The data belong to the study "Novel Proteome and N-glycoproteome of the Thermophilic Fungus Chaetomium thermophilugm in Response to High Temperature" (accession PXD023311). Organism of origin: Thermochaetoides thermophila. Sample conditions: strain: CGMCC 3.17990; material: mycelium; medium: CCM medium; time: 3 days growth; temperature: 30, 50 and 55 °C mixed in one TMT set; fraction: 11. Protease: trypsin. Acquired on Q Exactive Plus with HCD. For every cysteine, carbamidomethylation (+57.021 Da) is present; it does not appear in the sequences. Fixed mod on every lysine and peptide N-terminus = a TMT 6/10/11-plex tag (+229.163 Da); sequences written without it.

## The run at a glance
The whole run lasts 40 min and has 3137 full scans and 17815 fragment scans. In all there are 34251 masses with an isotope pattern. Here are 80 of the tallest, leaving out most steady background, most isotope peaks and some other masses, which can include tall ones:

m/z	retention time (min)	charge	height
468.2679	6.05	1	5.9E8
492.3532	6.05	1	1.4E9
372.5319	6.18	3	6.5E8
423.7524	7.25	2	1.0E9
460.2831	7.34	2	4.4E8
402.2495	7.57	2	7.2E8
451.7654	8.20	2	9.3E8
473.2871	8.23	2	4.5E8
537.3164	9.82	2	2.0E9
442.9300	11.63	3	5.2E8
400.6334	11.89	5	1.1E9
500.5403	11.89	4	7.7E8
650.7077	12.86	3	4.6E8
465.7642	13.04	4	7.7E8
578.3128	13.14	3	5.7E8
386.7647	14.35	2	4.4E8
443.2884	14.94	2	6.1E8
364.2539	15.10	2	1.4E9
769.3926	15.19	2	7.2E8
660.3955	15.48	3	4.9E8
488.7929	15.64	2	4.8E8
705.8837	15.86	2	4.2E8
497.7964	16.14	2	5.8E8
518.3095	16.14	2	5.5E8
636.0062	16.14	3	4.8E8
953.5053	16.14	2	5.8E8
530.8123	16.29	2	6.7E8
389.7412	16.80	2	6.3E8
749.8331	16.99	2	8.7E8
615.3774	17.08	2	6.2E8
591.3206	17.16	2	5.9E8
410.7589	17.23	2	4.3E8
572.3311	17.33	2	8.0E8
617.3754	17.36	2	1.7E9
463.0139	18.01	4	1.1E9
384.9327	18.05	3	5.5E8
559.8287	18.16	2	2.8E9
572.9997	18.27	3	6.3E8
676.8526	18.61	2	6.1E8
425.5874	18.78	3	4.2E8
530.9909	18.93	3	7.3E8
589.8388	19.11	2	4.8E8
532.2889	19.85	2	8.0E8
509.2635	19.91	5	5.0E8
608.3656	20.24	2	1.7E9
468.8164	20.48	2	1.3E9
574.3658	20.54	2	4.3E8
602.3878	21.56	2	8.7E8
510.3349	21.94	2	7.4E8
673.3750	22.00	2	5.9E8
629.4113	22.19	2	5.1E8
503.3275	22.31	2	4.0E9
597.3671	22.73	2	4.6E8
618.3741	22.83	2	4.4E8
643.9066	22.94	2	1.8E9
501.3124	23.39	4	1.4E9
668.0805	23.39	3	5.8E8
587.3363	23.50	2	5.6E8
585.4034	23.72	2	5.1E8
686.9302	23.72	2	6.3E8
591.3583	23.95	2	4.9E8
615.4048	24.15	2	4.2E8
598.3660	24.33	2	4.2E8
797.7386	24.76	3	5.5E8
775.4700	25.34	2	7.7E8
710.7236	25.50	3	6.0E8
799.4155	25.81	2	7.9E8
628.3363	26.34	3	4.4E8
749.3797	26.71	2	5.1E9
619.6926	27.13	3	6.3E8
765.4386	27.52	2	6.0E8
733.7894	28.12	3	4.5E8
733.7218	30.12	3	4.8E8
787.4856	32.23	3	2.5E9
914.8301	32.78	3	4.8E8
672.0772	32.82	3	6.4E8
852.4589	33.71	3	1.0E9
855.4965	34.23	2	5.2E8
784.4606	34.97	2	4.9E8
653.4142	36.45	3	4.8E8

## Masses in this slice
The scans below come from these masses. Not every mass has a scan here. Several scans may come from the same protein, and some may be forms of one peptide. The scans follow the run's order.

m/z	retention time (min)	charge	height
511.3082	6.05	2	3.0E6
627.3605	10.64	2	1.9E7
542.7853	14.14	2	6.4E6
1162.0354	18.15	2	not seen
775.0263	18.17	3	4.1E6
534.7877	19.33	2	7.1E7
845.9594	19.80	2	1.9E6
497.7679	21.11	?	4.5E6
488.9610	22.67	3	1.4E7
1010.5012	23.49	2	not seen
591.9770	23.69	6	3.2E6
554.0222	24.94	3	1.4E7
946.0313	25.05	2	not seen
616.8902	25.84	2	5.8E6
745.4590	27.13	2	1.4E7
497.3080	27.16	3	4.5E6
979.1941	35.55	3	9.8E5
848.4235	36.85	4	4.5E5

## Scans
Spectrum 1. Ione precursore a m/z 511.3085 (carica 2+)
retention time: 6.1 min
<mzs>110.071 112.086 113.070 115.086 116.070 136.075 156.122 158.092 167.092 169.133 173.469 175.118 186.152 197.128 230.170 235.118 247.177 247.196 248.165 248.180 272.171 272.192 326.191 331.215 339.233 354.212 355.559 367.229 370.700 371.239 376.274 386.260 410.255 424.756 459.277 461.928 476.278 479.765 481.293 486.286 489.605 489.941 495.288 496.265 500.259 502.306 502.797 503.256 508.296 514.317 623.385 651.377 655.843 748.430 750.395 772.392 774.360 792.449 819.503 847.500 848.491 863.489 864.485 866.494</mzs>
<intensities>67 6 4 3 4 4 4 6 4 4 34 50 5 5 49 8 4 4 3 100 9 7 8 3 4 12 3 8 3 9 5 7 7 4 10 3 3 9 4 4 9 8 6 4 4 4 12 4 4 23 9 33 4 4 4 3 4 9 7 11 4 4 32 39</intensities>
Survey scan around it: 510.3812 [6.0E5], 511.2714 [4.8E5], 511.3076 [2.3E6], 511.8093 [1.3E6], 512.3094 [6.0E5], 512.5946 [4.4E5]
Marked peaks:
- imm. H, 110.071
- y1, 175.118
- whole tag, 230.170
- b4, 651.377
- b3, 514.317
- y3-17, 354.212
- prec-17^2, 502.797
- b6, 847.500
- a4, 623.385
- y3, 371.239
- b4^2, 326.191
- b2, 386.260
- a6, 819.503
- y1-17, 158.092
- imm. R-17, 112.086
- y4, 508.296
- prec-18^2, 502.306
- b5, 748.430
Interpretation: GVQHPVR - probable
Protein: Vacuolar protein sorting-associated protein 35 (CTHT_0035730, G0S709, Chaetomium thermophilum)

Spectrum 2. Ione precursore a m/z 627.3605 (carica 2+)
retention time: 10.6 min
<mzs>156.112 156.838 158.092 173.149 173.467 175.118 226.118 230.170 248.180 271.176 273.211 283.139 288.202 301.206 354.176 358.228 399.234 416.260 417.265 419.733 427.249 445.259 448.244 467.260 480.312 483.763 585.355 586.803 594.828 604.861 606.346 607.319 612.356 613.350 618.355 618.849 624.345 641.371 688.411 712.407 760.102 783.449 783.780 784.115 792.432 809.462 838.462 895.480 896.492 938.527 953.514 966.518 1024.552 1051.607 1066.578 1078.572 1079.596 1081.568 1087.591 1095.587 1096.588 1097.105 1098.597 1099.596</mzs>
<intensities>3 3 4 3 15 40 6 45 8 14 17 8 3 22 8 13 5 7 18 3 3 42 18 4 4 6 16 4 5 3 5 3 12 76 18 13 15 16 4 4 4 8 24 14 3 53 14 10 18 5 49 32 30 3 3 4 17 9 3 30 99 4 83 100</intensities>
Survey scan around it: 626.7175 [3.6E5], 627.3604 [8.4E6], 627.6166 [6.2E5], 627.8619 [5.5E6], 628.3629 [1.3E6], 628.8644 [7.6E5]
Marked peaks:
- b5, 613.350
- y8, 809.462
- y10, 953.514
- whole tag, 230.170
- b3, 445.259
- y1, 175.118
- b9, 966.518
- b1, 301.206
- y9, 896.492
- prec-18^2, 618.355
- a3, 417.265
- b10, 1079.596
- a1, 273.211
- y6, 641.371
- a5, 585.355
- y6-17, 624.345
- y2-17, 271.176
- b7, 838.462
- b2, 358.228
- prec-17^2, 618.849
- b8, 895.480
- int PQG, 283.139
- int APQG, 354.176
- y4, 416.260
- int PQ, 226.118
- y4-17, 399.234
- a9, 938.527
- y1-17, 158.092
- int PQGAL, 467.260
- y7, 712.407
- y8-17, 792.432
- a10, 1051.607
- y2, 288.202
- b3-18, 427.249
Interpretation: AGSPAPQGALR - confident
Protein: Dolichyl-phosphate-mannose--protein mannosyltransferase (CTHT_0059600, G0SET1, Chaetomium thermophilum)

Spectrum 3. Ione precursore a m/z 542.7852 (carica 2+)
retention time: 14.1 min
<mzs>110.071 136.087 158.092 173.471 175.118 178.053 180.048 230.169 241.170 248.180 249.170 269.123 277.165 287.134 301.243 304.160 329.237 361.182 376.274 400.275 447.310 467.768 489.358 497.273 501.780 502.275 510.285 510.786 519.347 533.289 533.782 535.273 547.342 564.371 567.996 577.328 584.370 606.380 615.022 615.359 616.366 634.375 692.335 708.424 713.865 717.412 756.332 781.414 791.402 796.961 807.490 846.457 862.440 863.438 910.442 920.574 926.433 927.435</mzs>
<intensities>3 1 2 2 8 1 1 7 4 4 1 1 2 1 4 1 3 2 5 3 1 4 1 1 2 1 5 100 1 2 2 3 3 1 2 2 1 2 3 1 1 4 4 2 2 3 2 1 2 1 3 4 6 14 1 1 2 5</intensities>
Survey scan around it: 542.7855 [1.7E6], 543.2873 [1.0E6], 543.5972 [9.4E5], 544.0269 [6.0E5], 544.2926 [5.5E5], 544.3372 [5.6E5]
Marked peaks:
- prec-64^2, 510.786
- y1, 175.118
- whole tag, 230.169
- y6-64, 692.335
- a1, 301.243
- b4, 634.375
- b6-64, 846.457
- b1, 329.237
- b3, 547.342
- b5-64, 717.412
- b2, 400.275
- a4, 606.380
- prec-18^2, 533.782
- y6, 756.332
- y1-17, 158.092
- b5, 781.414
- a3, 519.347
- b4-18, 616.366
- y2-17, 287.134
- y2, 304.160
Interpretation: VAFSM[Oxidation]ER - confident
Protein: cellulase (CTHT_0055880, G0SC45, Chaetomium thermophilum)

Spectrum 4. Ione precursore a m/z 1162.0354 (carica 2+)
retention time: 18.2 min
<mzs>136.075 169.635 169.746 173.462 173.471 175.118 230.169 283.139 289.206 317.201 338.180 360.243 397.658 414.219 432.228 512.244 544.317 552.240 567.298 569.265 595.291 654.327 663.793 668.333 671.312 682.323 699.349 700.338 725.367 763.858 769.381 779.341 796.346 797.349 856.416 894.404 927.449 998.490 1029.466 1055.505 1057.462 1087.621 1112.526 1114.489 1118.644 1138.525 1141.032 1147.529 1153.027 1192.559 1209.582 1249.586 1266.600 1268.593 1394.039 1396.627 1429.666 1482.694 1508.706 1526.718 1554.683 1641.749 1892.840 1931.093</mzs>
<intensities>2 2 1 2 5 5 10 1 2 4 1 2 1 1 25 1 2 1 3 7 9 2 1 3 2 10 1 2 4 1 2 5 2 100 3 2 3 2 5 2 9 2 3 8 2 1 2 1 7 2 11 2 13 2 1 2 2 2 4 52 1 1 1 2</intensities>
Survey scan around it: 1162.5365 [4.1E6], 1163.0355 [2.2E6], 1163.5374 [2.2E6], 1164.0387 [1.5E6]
Marked peaks:
- b5, 797.349
- y16, 1526.718
- b2, 432.228
- y14, 1266.600
- y13, 1209.582
- b4, 682.323
- whole tag, 230.169
- b3, 595.291
- b7, 1057.462
- b8, 1114.489
- prec-18^2, 1153.027
- y5, 569.265
- y1, 175.118
- a7, 1029.466
- b5-18, 779.341
- b1, 317.201
- y16-18, 1508.706
- y8, 856.416
- a3, 567.298
- y9, 927.449
- y6, 668.333
- y12, 1112.526
- y10, 998.490
- y7, 769.381
- b12, 1396.627
- a4, 654.327
- a1, 289.206
- y13-17, 1192.559
- y11, 1055.505
- y15, 1429.666
- y14-17, 1249.586
- b6, 894.404
- imm. Y, 136.075
- y2, 338.180
- b14, 1554.683
- y17, 1641.749
- y16^2, 763.858
- int PGGA, 283.139
- b2-18, 414.219
- y5-17, 552.240
- y4, 512.244
Interpretation: SDYSDPYGPGGAASTVGSSYR - confident
Protein: MARVEL domain-containing protein (CTHT_0029210, G0S833, Chaetomium thermophilum)

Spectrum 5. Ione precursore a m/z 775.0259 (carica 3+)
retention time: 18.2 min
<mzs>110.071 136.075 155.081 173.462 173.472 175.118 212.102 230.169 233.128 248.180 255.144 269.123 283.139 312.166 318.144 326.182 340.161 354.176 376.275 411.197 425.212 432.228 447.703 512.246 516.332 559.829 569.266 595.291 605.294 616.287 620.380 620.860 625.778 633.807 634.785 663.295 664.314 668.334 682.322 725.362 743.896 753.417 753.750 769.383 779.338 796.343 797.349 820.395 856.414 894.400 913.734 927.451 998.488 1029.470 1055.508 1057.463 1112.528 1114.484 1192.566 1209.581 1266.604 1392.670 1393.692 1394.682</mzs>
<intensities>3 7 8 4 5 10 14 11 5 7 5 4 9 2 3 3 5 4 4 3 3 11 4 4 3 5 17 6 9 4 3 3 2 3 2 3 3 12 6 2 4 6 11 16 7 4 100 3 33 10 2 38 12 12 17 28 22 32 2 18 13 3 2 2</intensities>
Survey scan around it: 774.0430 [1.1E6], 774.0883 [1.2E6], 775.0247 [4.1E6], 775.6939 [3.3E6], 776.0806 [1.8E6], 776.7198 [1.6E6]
Same neutral mass as scan 4, at another charge and at about the same time. Shared peaks include scan 4's y7, y8, y9, y10, y11, y12, y13 and y14.
Marked peaks:
- b5, 797.349
- y9, 927.451
- y8, 856.414
- b8, 1114.484
- b7, 1057.463
- y12, 1112.528
- y13, 1209.581
- y5, 569.266
- y11, 1055.508
- y7, 769.383
- int GPG, 212.102
- y14, 1266.604
- y10, 998.488
- a7, 1029.470
- y6, 668.334
- whole tag, 230.169
- b2, 432.228
- y1, 175.118
- b6, 894.400
- y13^2, 605.294
- int PGGA, 283.139
- int GP, 155.081
- imm. Y, 136.075
- b5-18, 779.338
- b3, 595.291
- b4, 682.322
- int GPGG, 269.123
- int PGGAA, 354.176
- y4, 512.246
- int PYG, 318.144
- b4-18, 664.314
- y14^2, 633.807
- y3, 425.212
- y13-17, 1192.566
Interpretation: SDYSDPYGPGGAASTVGSSYR - confident
Protein: MARVEL domain-containing protein (CTHT_0029210, G0S833, Chaetomium thermophilum)

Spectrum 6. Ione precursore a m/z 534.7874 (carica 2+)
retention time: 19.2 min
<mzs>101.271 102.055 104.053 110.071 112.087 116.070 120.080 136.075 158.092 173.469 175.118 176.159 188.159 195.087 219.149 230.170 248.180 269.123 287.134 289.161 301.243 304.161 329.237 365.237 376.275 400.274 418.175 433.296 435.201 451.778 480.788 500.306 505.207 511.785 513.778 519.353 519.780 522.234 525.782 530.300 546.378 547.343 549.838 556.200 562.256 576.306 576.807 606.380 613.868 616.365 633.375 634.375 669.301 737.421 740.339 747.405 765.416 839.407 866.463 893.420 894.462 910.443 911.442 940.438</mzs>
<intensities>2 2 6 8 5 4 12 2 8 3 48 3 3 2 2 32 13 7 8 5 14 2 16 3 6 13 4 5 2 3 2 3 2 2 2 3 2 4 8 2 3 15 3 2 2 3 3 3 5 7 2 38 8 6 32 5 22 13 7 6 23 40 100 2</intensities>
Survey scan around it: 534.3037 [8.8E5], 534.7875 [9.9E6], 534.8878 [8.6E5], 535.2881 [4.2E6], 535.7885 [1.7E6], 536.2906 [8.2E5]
Compared with scan 3, this peptide measures about 16.00 Da lighter. Recurring here: that scan's b1, b2, b3, b4, y1 and y2. Moved by the same mass: scan 3's b5 to 765.416, y6 to 740.339.
Marked peaks:
- y1, 175.118
- b4, 634.375
- whole tag, 230.170
- y6, 740.339
- b6, 894.462
- b5, 765.416
- b1, 329.237
- b3, 547.343
- a1, 301.243
- b2, 400.274
- imm. F, 120.080
- prec-18^2, 525.782
- y5, 669.301
- y2-17, 287.134
- y1-17, 158.092
- b4-18, 616.365
- a6, 866.463
- imm. M, 104.053
- a5, 737.421
- b5-18, 747.405
- imm. R-17, 112.087
- y4, 522.234
- y3-17, 418.175
- a4, 606.380
- a3, 519.353
- imm. E, 102.055
- y3, 435.201
- y4-17, 505.207
- y2, 304.161
Interpretation: VAFSMER - confident
Protein: cellulase (CTHT_0055880, G0SC45, Chaetomium thermophilum)

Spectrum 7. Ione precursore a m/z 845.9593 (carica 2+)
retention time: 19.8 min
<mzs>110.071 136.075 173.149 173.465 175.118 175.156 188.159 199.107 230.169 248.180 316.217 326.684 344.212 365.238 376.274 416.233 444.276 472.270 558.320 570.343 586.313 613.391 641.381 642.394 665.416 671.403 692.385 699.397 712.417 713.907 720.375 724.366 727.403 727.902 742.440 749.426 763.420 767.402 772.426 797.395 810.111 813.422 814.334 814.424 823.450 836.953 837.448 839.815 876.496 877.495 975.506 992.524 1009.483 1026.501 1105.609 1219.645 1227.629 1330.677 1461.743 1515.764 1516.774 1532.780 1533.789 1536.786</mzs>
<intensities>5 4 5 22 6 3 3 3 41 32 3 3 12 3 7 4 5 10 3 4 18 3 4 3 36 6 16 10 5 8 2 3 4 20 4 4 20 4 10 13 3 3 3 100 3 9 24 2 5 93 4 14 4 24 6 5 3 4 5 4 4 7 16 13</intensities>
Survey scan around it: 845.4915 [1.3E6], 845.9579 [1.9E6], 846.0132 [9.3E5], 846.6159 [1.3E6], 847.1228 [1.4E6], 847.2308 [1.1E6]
Marked peaks:
- b5, 814.424
- y6, 877.495
- whole tag, 230.169
- y4, 665.416
- b7, 1026.501
- prec-17^2, 837.448
- b10^2, 763.420
- b9^2, 727.902
- b3, 586.313
- b8^2, 692.385
- y7, 992.524
- b5-17, 797.395
- b1, 344.212
- b4, 699.397
- b2, 472.270
- prec-18^2, 836.953
- a4, 671.403
- y8, 1105.609
- a2, 444.276
- y9, 1219.645
- int PDKAA, 712.417
- int PDKA, 641.381
- y10-17, 1330.677
- int PDK, 570.343
- b7-17, 1009.483
- a1, 316.217
- a3, 558.320
Interpretation: NQNIDPDKAAF - confident
Protein: MARVEL domain-containing protein (CTHT_0029210, G0S833, Chaetomium thermophilum)

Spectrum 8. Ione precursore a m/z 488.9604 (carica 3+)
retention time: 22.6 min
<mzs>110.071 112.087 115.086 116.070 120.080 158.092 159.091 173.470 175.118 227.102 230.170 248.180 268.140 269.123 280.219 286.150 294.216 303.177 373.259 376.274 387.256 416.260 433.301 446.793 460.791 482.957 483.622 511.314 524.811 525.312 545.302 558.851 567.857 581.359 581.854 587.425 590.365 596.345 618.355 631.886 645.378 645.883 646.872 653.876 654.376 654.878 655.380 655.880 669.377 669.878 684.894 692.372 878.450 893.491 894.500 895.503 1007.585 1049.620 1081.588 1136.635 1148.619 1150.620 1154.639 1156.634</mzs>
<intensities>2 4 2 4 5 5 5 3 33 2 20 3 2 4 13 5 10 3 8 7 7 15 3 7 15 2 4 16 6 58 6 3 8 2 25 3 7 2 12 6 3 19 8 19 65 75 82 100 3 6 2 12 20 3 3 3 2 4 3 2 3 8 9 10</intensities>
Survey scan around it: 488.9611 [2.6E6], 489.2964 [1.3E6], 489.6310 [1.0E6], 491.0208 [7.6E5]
Marked peaks:
- b4^2, 525.312
- y1, 175.118
- b5^2, 581.854
- whole tag, 230.170
- y6, 878.450
- b6^2, 645.883
- y3, 416.260
- b3^2, 460.791
- y5, 692.372
- b1^2, 294.216
- b2^2, 387.256
- y4, 545.302
- y1-17, 158.092
- imm. W, 159.091
- imm. F, 120.080
- y2-17, 286.150
- imm. R-17, 112.087
- b4, 1049.620
- b1, 587.425
- y2, 303.177
- prec-18^3, 482.957
Interpretation: KWFELQR - confident
Protein: Dolichyl-phosphate-mannose--protein mannosyltransferase (CTHT_0059600, G0SET1, Chaetomium thermophilum)

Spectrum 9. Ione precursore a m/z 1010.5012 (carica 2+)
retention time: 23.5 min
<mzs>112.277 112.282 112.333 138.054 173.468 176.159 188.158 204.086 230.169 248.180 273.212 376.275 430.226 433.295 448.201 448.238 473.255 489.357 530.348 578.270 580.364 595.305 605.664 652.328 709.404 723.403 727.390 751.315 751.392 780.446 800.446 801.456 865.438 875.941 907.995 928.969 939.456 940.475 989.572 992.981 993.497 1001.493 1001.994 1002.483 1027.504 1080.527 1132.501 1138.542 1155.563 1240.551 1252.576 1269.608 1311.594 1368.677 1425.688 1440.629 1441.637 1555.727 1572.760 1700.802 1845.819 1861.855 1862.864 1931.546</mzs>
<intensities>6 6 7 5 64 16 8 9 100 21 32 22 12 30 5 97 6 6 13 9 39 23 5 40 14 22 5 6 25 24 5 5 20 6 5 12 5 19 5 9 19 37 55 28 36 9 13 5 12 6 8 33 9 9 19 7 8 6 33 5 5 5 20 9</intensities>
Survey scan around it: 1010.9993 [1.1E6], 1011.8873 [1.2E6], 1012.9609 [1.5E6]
Marked peaks:
- whole tag, 230.169
- b1, 448.238
- prec-17^2, 1001.994
- b3, 652.328
- y3, 580.364
- prec-18^2, 1001.493
- y7, 1027.504
- y12, 1572.760
- y9, 1269.608
- y2, 433.295
- b4, 751.392
- y5, 780.446
- b2, 595.305
- a4, 723.403
- y1, 376.275
- b5, 865.438
- y6, 940.475
- y11, 1425.688
- b6, 993.497
- y4, 709.404
- y8, 1155.563
- y10, 1368.677
- b7, 1080.527
- b9, 1311.594
- b10 M+1, 1441.637
- y9-17, 1252.576
- b10, 1440.629
- y12-17, 1555.727
- b8, 1240.551
- y8-17, 1138.542
Interpretation: W[Dioxidation]FGVNQSCAEFGK - probable
Protein: cellulase (CTHT_0055880, G0SC45, Chaetomium thermophilum)

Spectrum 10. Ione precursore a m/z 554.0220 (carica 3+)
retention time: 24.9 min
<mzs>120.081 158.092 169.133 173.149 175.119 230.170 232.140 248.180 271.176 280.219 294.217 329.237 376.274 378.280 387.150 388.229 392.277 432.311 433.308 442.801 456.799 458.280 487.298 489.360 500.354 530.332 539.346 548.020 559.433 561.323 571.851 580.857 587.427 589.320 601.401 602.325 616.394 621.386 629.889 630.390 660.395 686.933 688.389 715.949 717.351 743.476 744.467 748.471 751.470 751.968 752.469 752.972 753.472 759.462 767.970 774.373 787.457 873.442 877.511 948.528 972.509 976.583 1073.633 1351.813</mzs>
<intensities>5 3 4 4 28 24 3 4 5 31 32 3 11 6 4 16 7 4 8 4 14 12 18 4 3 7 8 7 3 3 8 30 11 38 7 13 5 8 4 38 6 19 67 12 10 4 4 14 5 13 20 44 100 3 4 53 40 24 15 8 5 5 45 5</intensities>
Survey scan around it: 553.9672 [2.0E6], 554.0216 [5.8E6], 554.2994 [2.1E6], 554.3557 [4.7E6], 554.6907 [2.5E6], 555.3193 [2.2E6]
Marked peaks:
- y9, 1073.633
- b7^2, 630.390
- b1^2, 294.217
- b6^2, 580.857
- y1, 175.119
- whole tag, 230.170
- b8^2, 686.933
- y7, 877.511
- b4^2, 456.799
- y6, 748.471
- b1, 587.427
- b6-18^2, 571.851
- b7-18^2, 621.386
- b3^2, 392.277
- prec-18^3, 548.020
- b5^2, 530.332
- y5, 601.401
- y2-17, 271.176
- imm. F, 120.081
- y8, 976.583
- b9^2, 743.476
- y4, 500.354
- y1-17, 158.092
- a1, 559.433
Interpretation: KPVEFTVILR - confident
Protein: biotin synthase (CTHT_0019570, G0S341, Chaetomium thermophilum)

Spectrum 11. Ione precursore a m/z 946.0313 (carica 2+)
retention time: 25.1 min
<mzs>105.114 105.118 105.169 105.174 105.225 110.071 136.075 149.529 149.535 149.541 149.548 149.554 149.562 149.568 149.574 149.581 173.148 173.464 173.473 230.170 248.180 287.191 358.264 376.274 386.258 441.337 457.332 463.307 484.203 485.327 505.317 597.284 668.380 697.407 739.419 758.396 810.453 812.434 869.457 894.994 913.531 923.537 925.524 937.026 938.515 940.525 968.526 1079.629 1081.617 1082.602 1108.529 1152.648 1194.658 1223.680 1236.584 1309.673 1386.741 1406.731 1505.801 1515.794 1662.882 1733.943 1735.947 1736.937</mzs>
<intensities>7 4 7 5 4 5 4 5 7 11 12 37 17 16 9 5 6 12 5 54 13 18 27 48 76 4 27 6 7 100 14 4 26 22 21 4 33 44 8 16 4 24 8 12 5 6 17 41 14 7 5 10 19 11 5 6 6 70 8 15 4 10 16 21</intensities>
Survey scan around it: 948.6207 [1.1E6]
Marked peaks:
- b3, 485.327
- b2, 386.258
- y11, 1406.731
- whole tag, 230.170
- y1, 376.274
- b6, 812.434
- y8, 1079.629
- y5, 810.453
- a3, 457.332
- a2, 358.264
- y3, 668.380
- y6, 923.537
- b5, 697.407
- y4, 739.419
- y9, 1194.658
- b1, 287.191
- b8, 968.526
- b13, 1515.794
- y2, 505.317
- prec-18^2, 937.026
- b11, 1223.680
- b10, 1152.648
- b7, 869.457
- y12, 1505.801
- int PDDGV, 484.203
- y10, 1309.673
- b12, 1386.741
- a8, 940.525
- imm. Y, 136.075
- int PDDGVI, 597.284
Interpretation: GVVPDDGVIAAYEK - confident
Protein: D-arabinose 1-dehydrogenase [NAD(P)+]-like protein (CTHT_0046510, G0S9N3, Chaetomium thermophilum)

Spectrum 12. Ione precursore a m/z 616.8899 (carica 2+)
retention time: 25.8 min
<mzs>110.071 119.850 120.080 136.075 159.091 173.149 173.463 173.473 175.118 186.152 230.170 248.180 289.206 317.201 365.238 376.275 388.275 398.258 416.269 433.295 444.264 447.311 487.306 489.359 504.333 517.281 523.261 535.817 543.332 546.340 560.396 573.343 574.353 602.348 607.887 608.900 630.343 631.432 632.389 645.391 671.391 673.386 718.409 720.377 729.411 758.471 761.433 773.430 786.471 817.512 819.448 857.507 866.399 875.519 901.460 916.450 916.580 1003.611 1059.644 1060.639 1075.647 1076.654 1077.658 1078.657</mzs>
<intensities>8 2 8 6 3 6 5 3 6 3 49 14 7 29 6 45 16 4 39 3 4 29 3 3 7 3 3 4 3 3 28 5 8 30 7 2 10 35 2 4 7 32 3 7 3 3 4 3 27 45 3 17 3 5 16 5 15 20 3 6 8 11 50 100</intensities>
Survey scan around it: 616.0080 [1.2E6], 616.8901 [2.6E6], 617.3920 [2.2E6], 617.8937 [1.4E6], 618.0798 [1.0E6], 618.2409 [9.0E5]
Marked peaks:
- whole tag, 230.170
- y1, 376.275
- y5, 817.512
- b2, 416.269
- y4, 631.432
- b4, 673.386
- b3, 602.348
- y2, 447.311
- b1, 317.201
- y3, 560.396
- b5, 786.471
- b6, 857.507
- a2, 388.275
- y6, 916.580
- a3, 574.353
- a1, 289.206
- prec-18^2, 607.887
- b2-18, 398.258
- a4, 645.391
- a5, 758.471
- imm. W, 159.091
Interpretation: SVWALAK - confident
Protein: Amino acid permease-like protein (CTHT_0021660, G0S3L2, Chaetomium thermophilum)

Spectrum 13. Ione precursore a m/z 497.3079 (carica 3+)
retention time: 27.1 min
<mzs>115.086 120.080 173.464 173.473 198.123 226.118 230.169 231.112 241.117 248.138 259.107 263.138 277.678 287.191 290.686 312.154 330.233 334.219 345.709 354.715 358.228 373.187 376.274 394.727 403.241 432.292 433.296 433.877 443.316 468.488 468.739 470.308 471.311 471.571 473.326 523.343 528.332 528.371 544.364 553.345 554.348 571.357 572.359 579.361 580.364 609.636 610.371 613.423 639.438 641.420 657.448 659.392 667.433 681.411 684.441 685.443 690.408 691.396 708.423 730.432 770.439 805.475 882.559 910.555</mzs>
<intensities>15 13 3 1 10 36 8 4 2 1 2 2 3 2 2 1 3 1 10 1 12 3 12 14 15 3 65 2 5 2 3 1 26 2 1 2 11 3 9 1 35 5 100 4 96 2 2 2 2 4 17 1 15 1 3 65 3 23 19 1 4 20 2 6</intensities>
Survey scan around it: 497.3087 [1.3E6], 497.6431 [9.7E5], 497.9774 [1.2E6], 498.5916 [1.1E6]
Marked peaks:
- b4, 572.359
- y3, 580.364
- y2, 433.296
- b5, 685.443
- int PQ, 226.118
- b4-18, 554.348
- b3, 471.311
- y4-17, 691.396
- y5, 805.475
- y4, 708.423
- a5, 657.448
- y5^2, 403.241
- b5-18, 667.433
- y5-17^2, 394.727
- imm. F, 120.080
- y1, 376.274
- b2, 358.228
- int PQ-28, 198.123
- a4, 544.364
- whole tag, 230.169
- b7, 910.555
- a3, 443.316
- int PQF, 373.187
- a2, 330.233
- y4-18, 690.408
- b1, 287.191
- a7, 882.559
- y3^2, 290.686
- y4^2, 354.715
Interpretation: GALTLPQFGK - confident
Protein: Dolichyl-phosphate-mannose--protein mannosyltransferase (CTHT_0059600, G0SET1, Chaetomium thermophilum)

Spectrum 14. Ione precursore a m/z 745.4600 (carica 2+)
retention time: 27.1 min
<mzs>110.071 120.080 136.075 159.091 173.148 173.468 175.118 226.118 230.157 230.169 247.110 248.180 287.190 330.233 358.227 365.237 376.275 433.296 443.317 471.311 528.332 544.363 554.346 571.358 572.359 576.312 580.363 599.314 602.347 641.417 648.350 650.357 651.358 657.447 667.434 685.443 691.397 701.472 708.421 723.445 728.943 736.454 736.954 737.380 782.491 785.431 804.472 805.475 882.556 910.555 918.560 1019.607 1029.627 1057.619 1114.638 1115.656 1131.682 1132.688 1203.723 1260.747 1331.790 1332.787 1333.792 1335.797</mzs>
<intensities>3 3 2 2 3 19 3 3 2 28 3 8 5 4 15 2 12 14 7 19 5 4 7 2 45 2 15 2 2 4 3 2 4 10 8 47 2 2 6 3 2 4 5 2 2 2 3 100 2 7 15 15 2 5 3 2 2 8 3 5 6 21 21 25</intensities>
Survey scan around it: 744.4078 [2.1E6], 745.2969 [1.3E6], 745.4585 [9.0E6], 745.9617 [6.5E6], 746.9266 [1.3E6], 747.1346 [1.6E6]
The same neutral mass as scan 13, in a different charge state and at about the same time. The peaks in common include that scan's b4, b5, b7, y1, y2, y3, y4 and y5.
Marked peaks:
- y5, 805.475
- b5, 685.443
- b4, 572.359
- whole tag, 230.169
- b3, 471.311
- y6, 918.560
- y7, 1019.607
- y3, 580.363
- b2, 358.227
- y2, 433.296
- y1, 376.275
- a5, 657.447
- b5-18, 667.434
- y8, 1132.688
- b4-18, 554.346
- b7, 910.555
- a3, 443.317
- y4, 708.421
- b8, 1057.619
- b1, 287.190
- prec-18^2 M+1, 736.954
- prec-18^2, 736.454
- a2, 330.233
- a4, 544.363
- int PQ, 226.118
- imm. F, 120.080
- b9, 1114.638
- y9, 1203.723
- y8-17, 1115.656
- a7, 882.556
- y4-17, 691.397
- a8, 1029.627
- b6, 782.491
Interpretation: GALTLPQFGK - confident
Protein: Dolichyl-phosphate-mannose--protein mannosyltransferase (CTHT_0059600, G0SET1, Chaetomium thermophilum)

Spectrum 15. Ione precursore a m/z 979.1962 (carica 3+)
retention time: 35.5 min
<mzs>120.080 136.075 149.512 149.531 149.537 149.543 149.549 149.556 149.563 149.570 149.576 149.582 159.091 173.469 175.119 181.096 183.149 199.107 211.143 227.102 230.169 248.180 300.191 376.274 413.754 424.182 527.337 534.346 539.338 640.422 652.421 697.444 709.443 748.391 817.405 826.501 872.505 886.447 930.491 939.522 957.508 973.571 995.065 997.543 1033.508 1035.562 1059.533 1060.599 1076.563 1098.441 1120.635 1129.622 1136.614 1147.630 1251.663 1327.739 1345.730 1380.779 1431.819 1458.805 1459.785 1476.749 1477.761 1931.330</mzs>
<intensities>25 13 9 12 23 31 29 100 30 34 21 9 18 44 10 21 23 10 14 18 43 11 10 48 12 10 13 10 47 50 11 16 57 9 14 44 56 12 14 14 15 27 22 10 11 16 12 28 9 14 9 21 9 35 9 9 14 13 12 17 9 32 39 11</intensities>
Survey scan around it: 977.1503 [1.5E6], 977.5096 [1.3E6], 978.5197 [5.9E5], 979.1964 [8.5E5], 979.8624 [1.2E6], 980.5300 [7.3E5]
Marked peaks:
- y4, 709.443
- y5, 872.505
- b4, 640.422
- y1, 376.274
- y2, 539.338
- b5, 826.501
- whole tag, 230.169
- y10 M+1, 1477.761
- b8, 1147.630
- y10, 1476.749
- b7, 1060.599
- b6, 973.571
- imm. F, 120.080
- int PL-28, 183.149
- int PT-18, 181.096
- b8-18, 1129.622
- int PE, 227.102
- imm. W, 159.091
- b11, 1458.805
- y6, 1035.562
- b10, 1345.730
- int PL, 211.143
- b3, 527.337
- imm. Y, 136.075
- y3, 652.421
- int PT, 199.107
- y7, 1136.614
Interpretation: SPLLWFSSPTLPENTYYGIYK via the M+1 peak - confident
Protein: VLRF1 domain-containing protein (CTHT_0008230, G0S001, Chaetomium thermophilum)

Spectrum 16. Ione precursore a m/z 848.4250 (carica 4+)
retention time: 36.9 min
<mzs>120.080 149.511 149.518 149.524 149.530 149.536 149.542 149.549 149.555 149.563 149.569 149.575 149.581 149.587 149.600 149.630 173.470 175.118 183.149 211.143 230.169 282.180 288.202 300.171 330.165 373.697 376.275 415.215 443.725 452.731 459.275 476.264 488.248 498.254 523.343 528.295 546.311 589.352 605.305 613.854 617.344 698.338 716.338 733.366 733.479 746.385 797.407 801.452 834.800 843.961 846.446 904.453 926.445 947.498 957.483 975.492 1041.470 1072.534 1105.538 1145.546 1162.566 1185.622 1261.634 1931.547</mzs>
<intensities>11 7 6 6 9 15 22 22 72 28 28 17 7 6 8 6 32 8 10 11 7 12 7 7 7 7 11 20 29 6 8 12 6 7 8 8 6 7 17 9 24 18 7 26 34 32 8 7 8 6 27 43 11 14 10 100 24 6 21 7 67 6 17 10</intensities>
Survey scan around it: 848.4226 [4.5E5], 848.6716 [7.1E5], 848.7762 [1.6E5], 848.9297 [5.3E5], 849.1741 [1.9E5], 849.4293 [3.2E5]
Marked peaks: no assignments
Interpretation: unidentified

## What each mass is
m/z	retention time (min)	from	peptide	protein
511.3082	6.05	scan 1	GVQHPVR	Vacuolar protein sorting-associated protein 35 (G0S709)
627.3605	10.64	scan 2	AGSPAPQGALR	Dolichyl-phosphate-mannose--protein mannosyltransferase (G0SET1)
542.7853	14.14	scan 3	VAFSM[Oxidation]ER	cellulase (G0SC45)
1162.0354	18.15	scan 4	SDYSDPYGPGGAASTVGSSYR	MARVEL domain-containing protein (G0S833)
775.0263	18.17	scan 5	SDYSDPYGPGGAASTVGSSYR	MARVEL domain-containing protein (G0S833)
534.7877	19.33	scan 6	VAFSMER	cellulase (G0SC45)
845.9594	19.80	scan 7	NQNIDPDKAAF	MARVEL domain-containing protein (G0S833)
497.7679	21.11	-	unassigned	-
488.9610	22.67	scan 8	KWFELQR	Dolichyl-phosphate-mannose--protein mannosyltransferase (G0SET1)
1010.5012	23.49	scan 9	W[Dioxidation]FGVNQSCAEFGK	cellulase (G0SC45)
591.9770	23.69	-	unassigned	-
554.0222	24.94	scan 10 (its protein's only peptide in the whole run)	KPVEFTVILR	biotin synthase (G0S341) (rests on one peptide)
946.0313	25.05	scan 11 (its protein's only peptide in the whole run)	GVVPDDGVIAAYEK	D-arabinose 1-dehydrogenase [NAD(P)+]-like protein (G0S9N3) (rests on one peptide)
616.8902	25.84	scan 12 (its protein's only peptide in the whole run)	SVWALAK	Amino acid permease-like protein (G0S3L2) (rests on one peptide)
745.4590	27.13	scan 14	GALTLPQFGK	Dolichyl-phosphate-mannose--protein mannosyltransferase (G0SET1)
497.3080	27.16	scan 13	GALTLPQFGK	Dolichyl-phosphate-mannose--protein mannosyltransferase (G0SET1)
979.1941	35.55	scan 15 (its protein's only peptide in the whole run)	SPLLWFSSPTLPENTYYGIYK via the M+1 peak	VLRF1 domain-containing protein (G0S001) (rests on one peptide)
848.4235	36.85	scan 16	unassigned	-

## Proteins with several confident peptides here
- Scans 2, 8, 13 and 14: 3 peptides of Dolichyl-phosphate-mannose--protein mannosyltransferase (CTHT_0059600, G0SET1, Chaetomium thermophilum). These scans cover residues 2-12, 273-282 and 551-557 of its 784 residues.
- Scans 3, 6 and 9: 2 peptides of cellulase (CTHT_0055880, G0SC45, Chaetomium thermophilum). These scans cover residues 94-106 and 138-144 of its 385 residues.
- Scans 4, 5 and 7: 2 peptides of MARVEL domain-containing protein (CTHT_0029210, G0S833, Chaetomium thermophilum). These scans cover residues 162-172 and 209-229 of its 292 residues.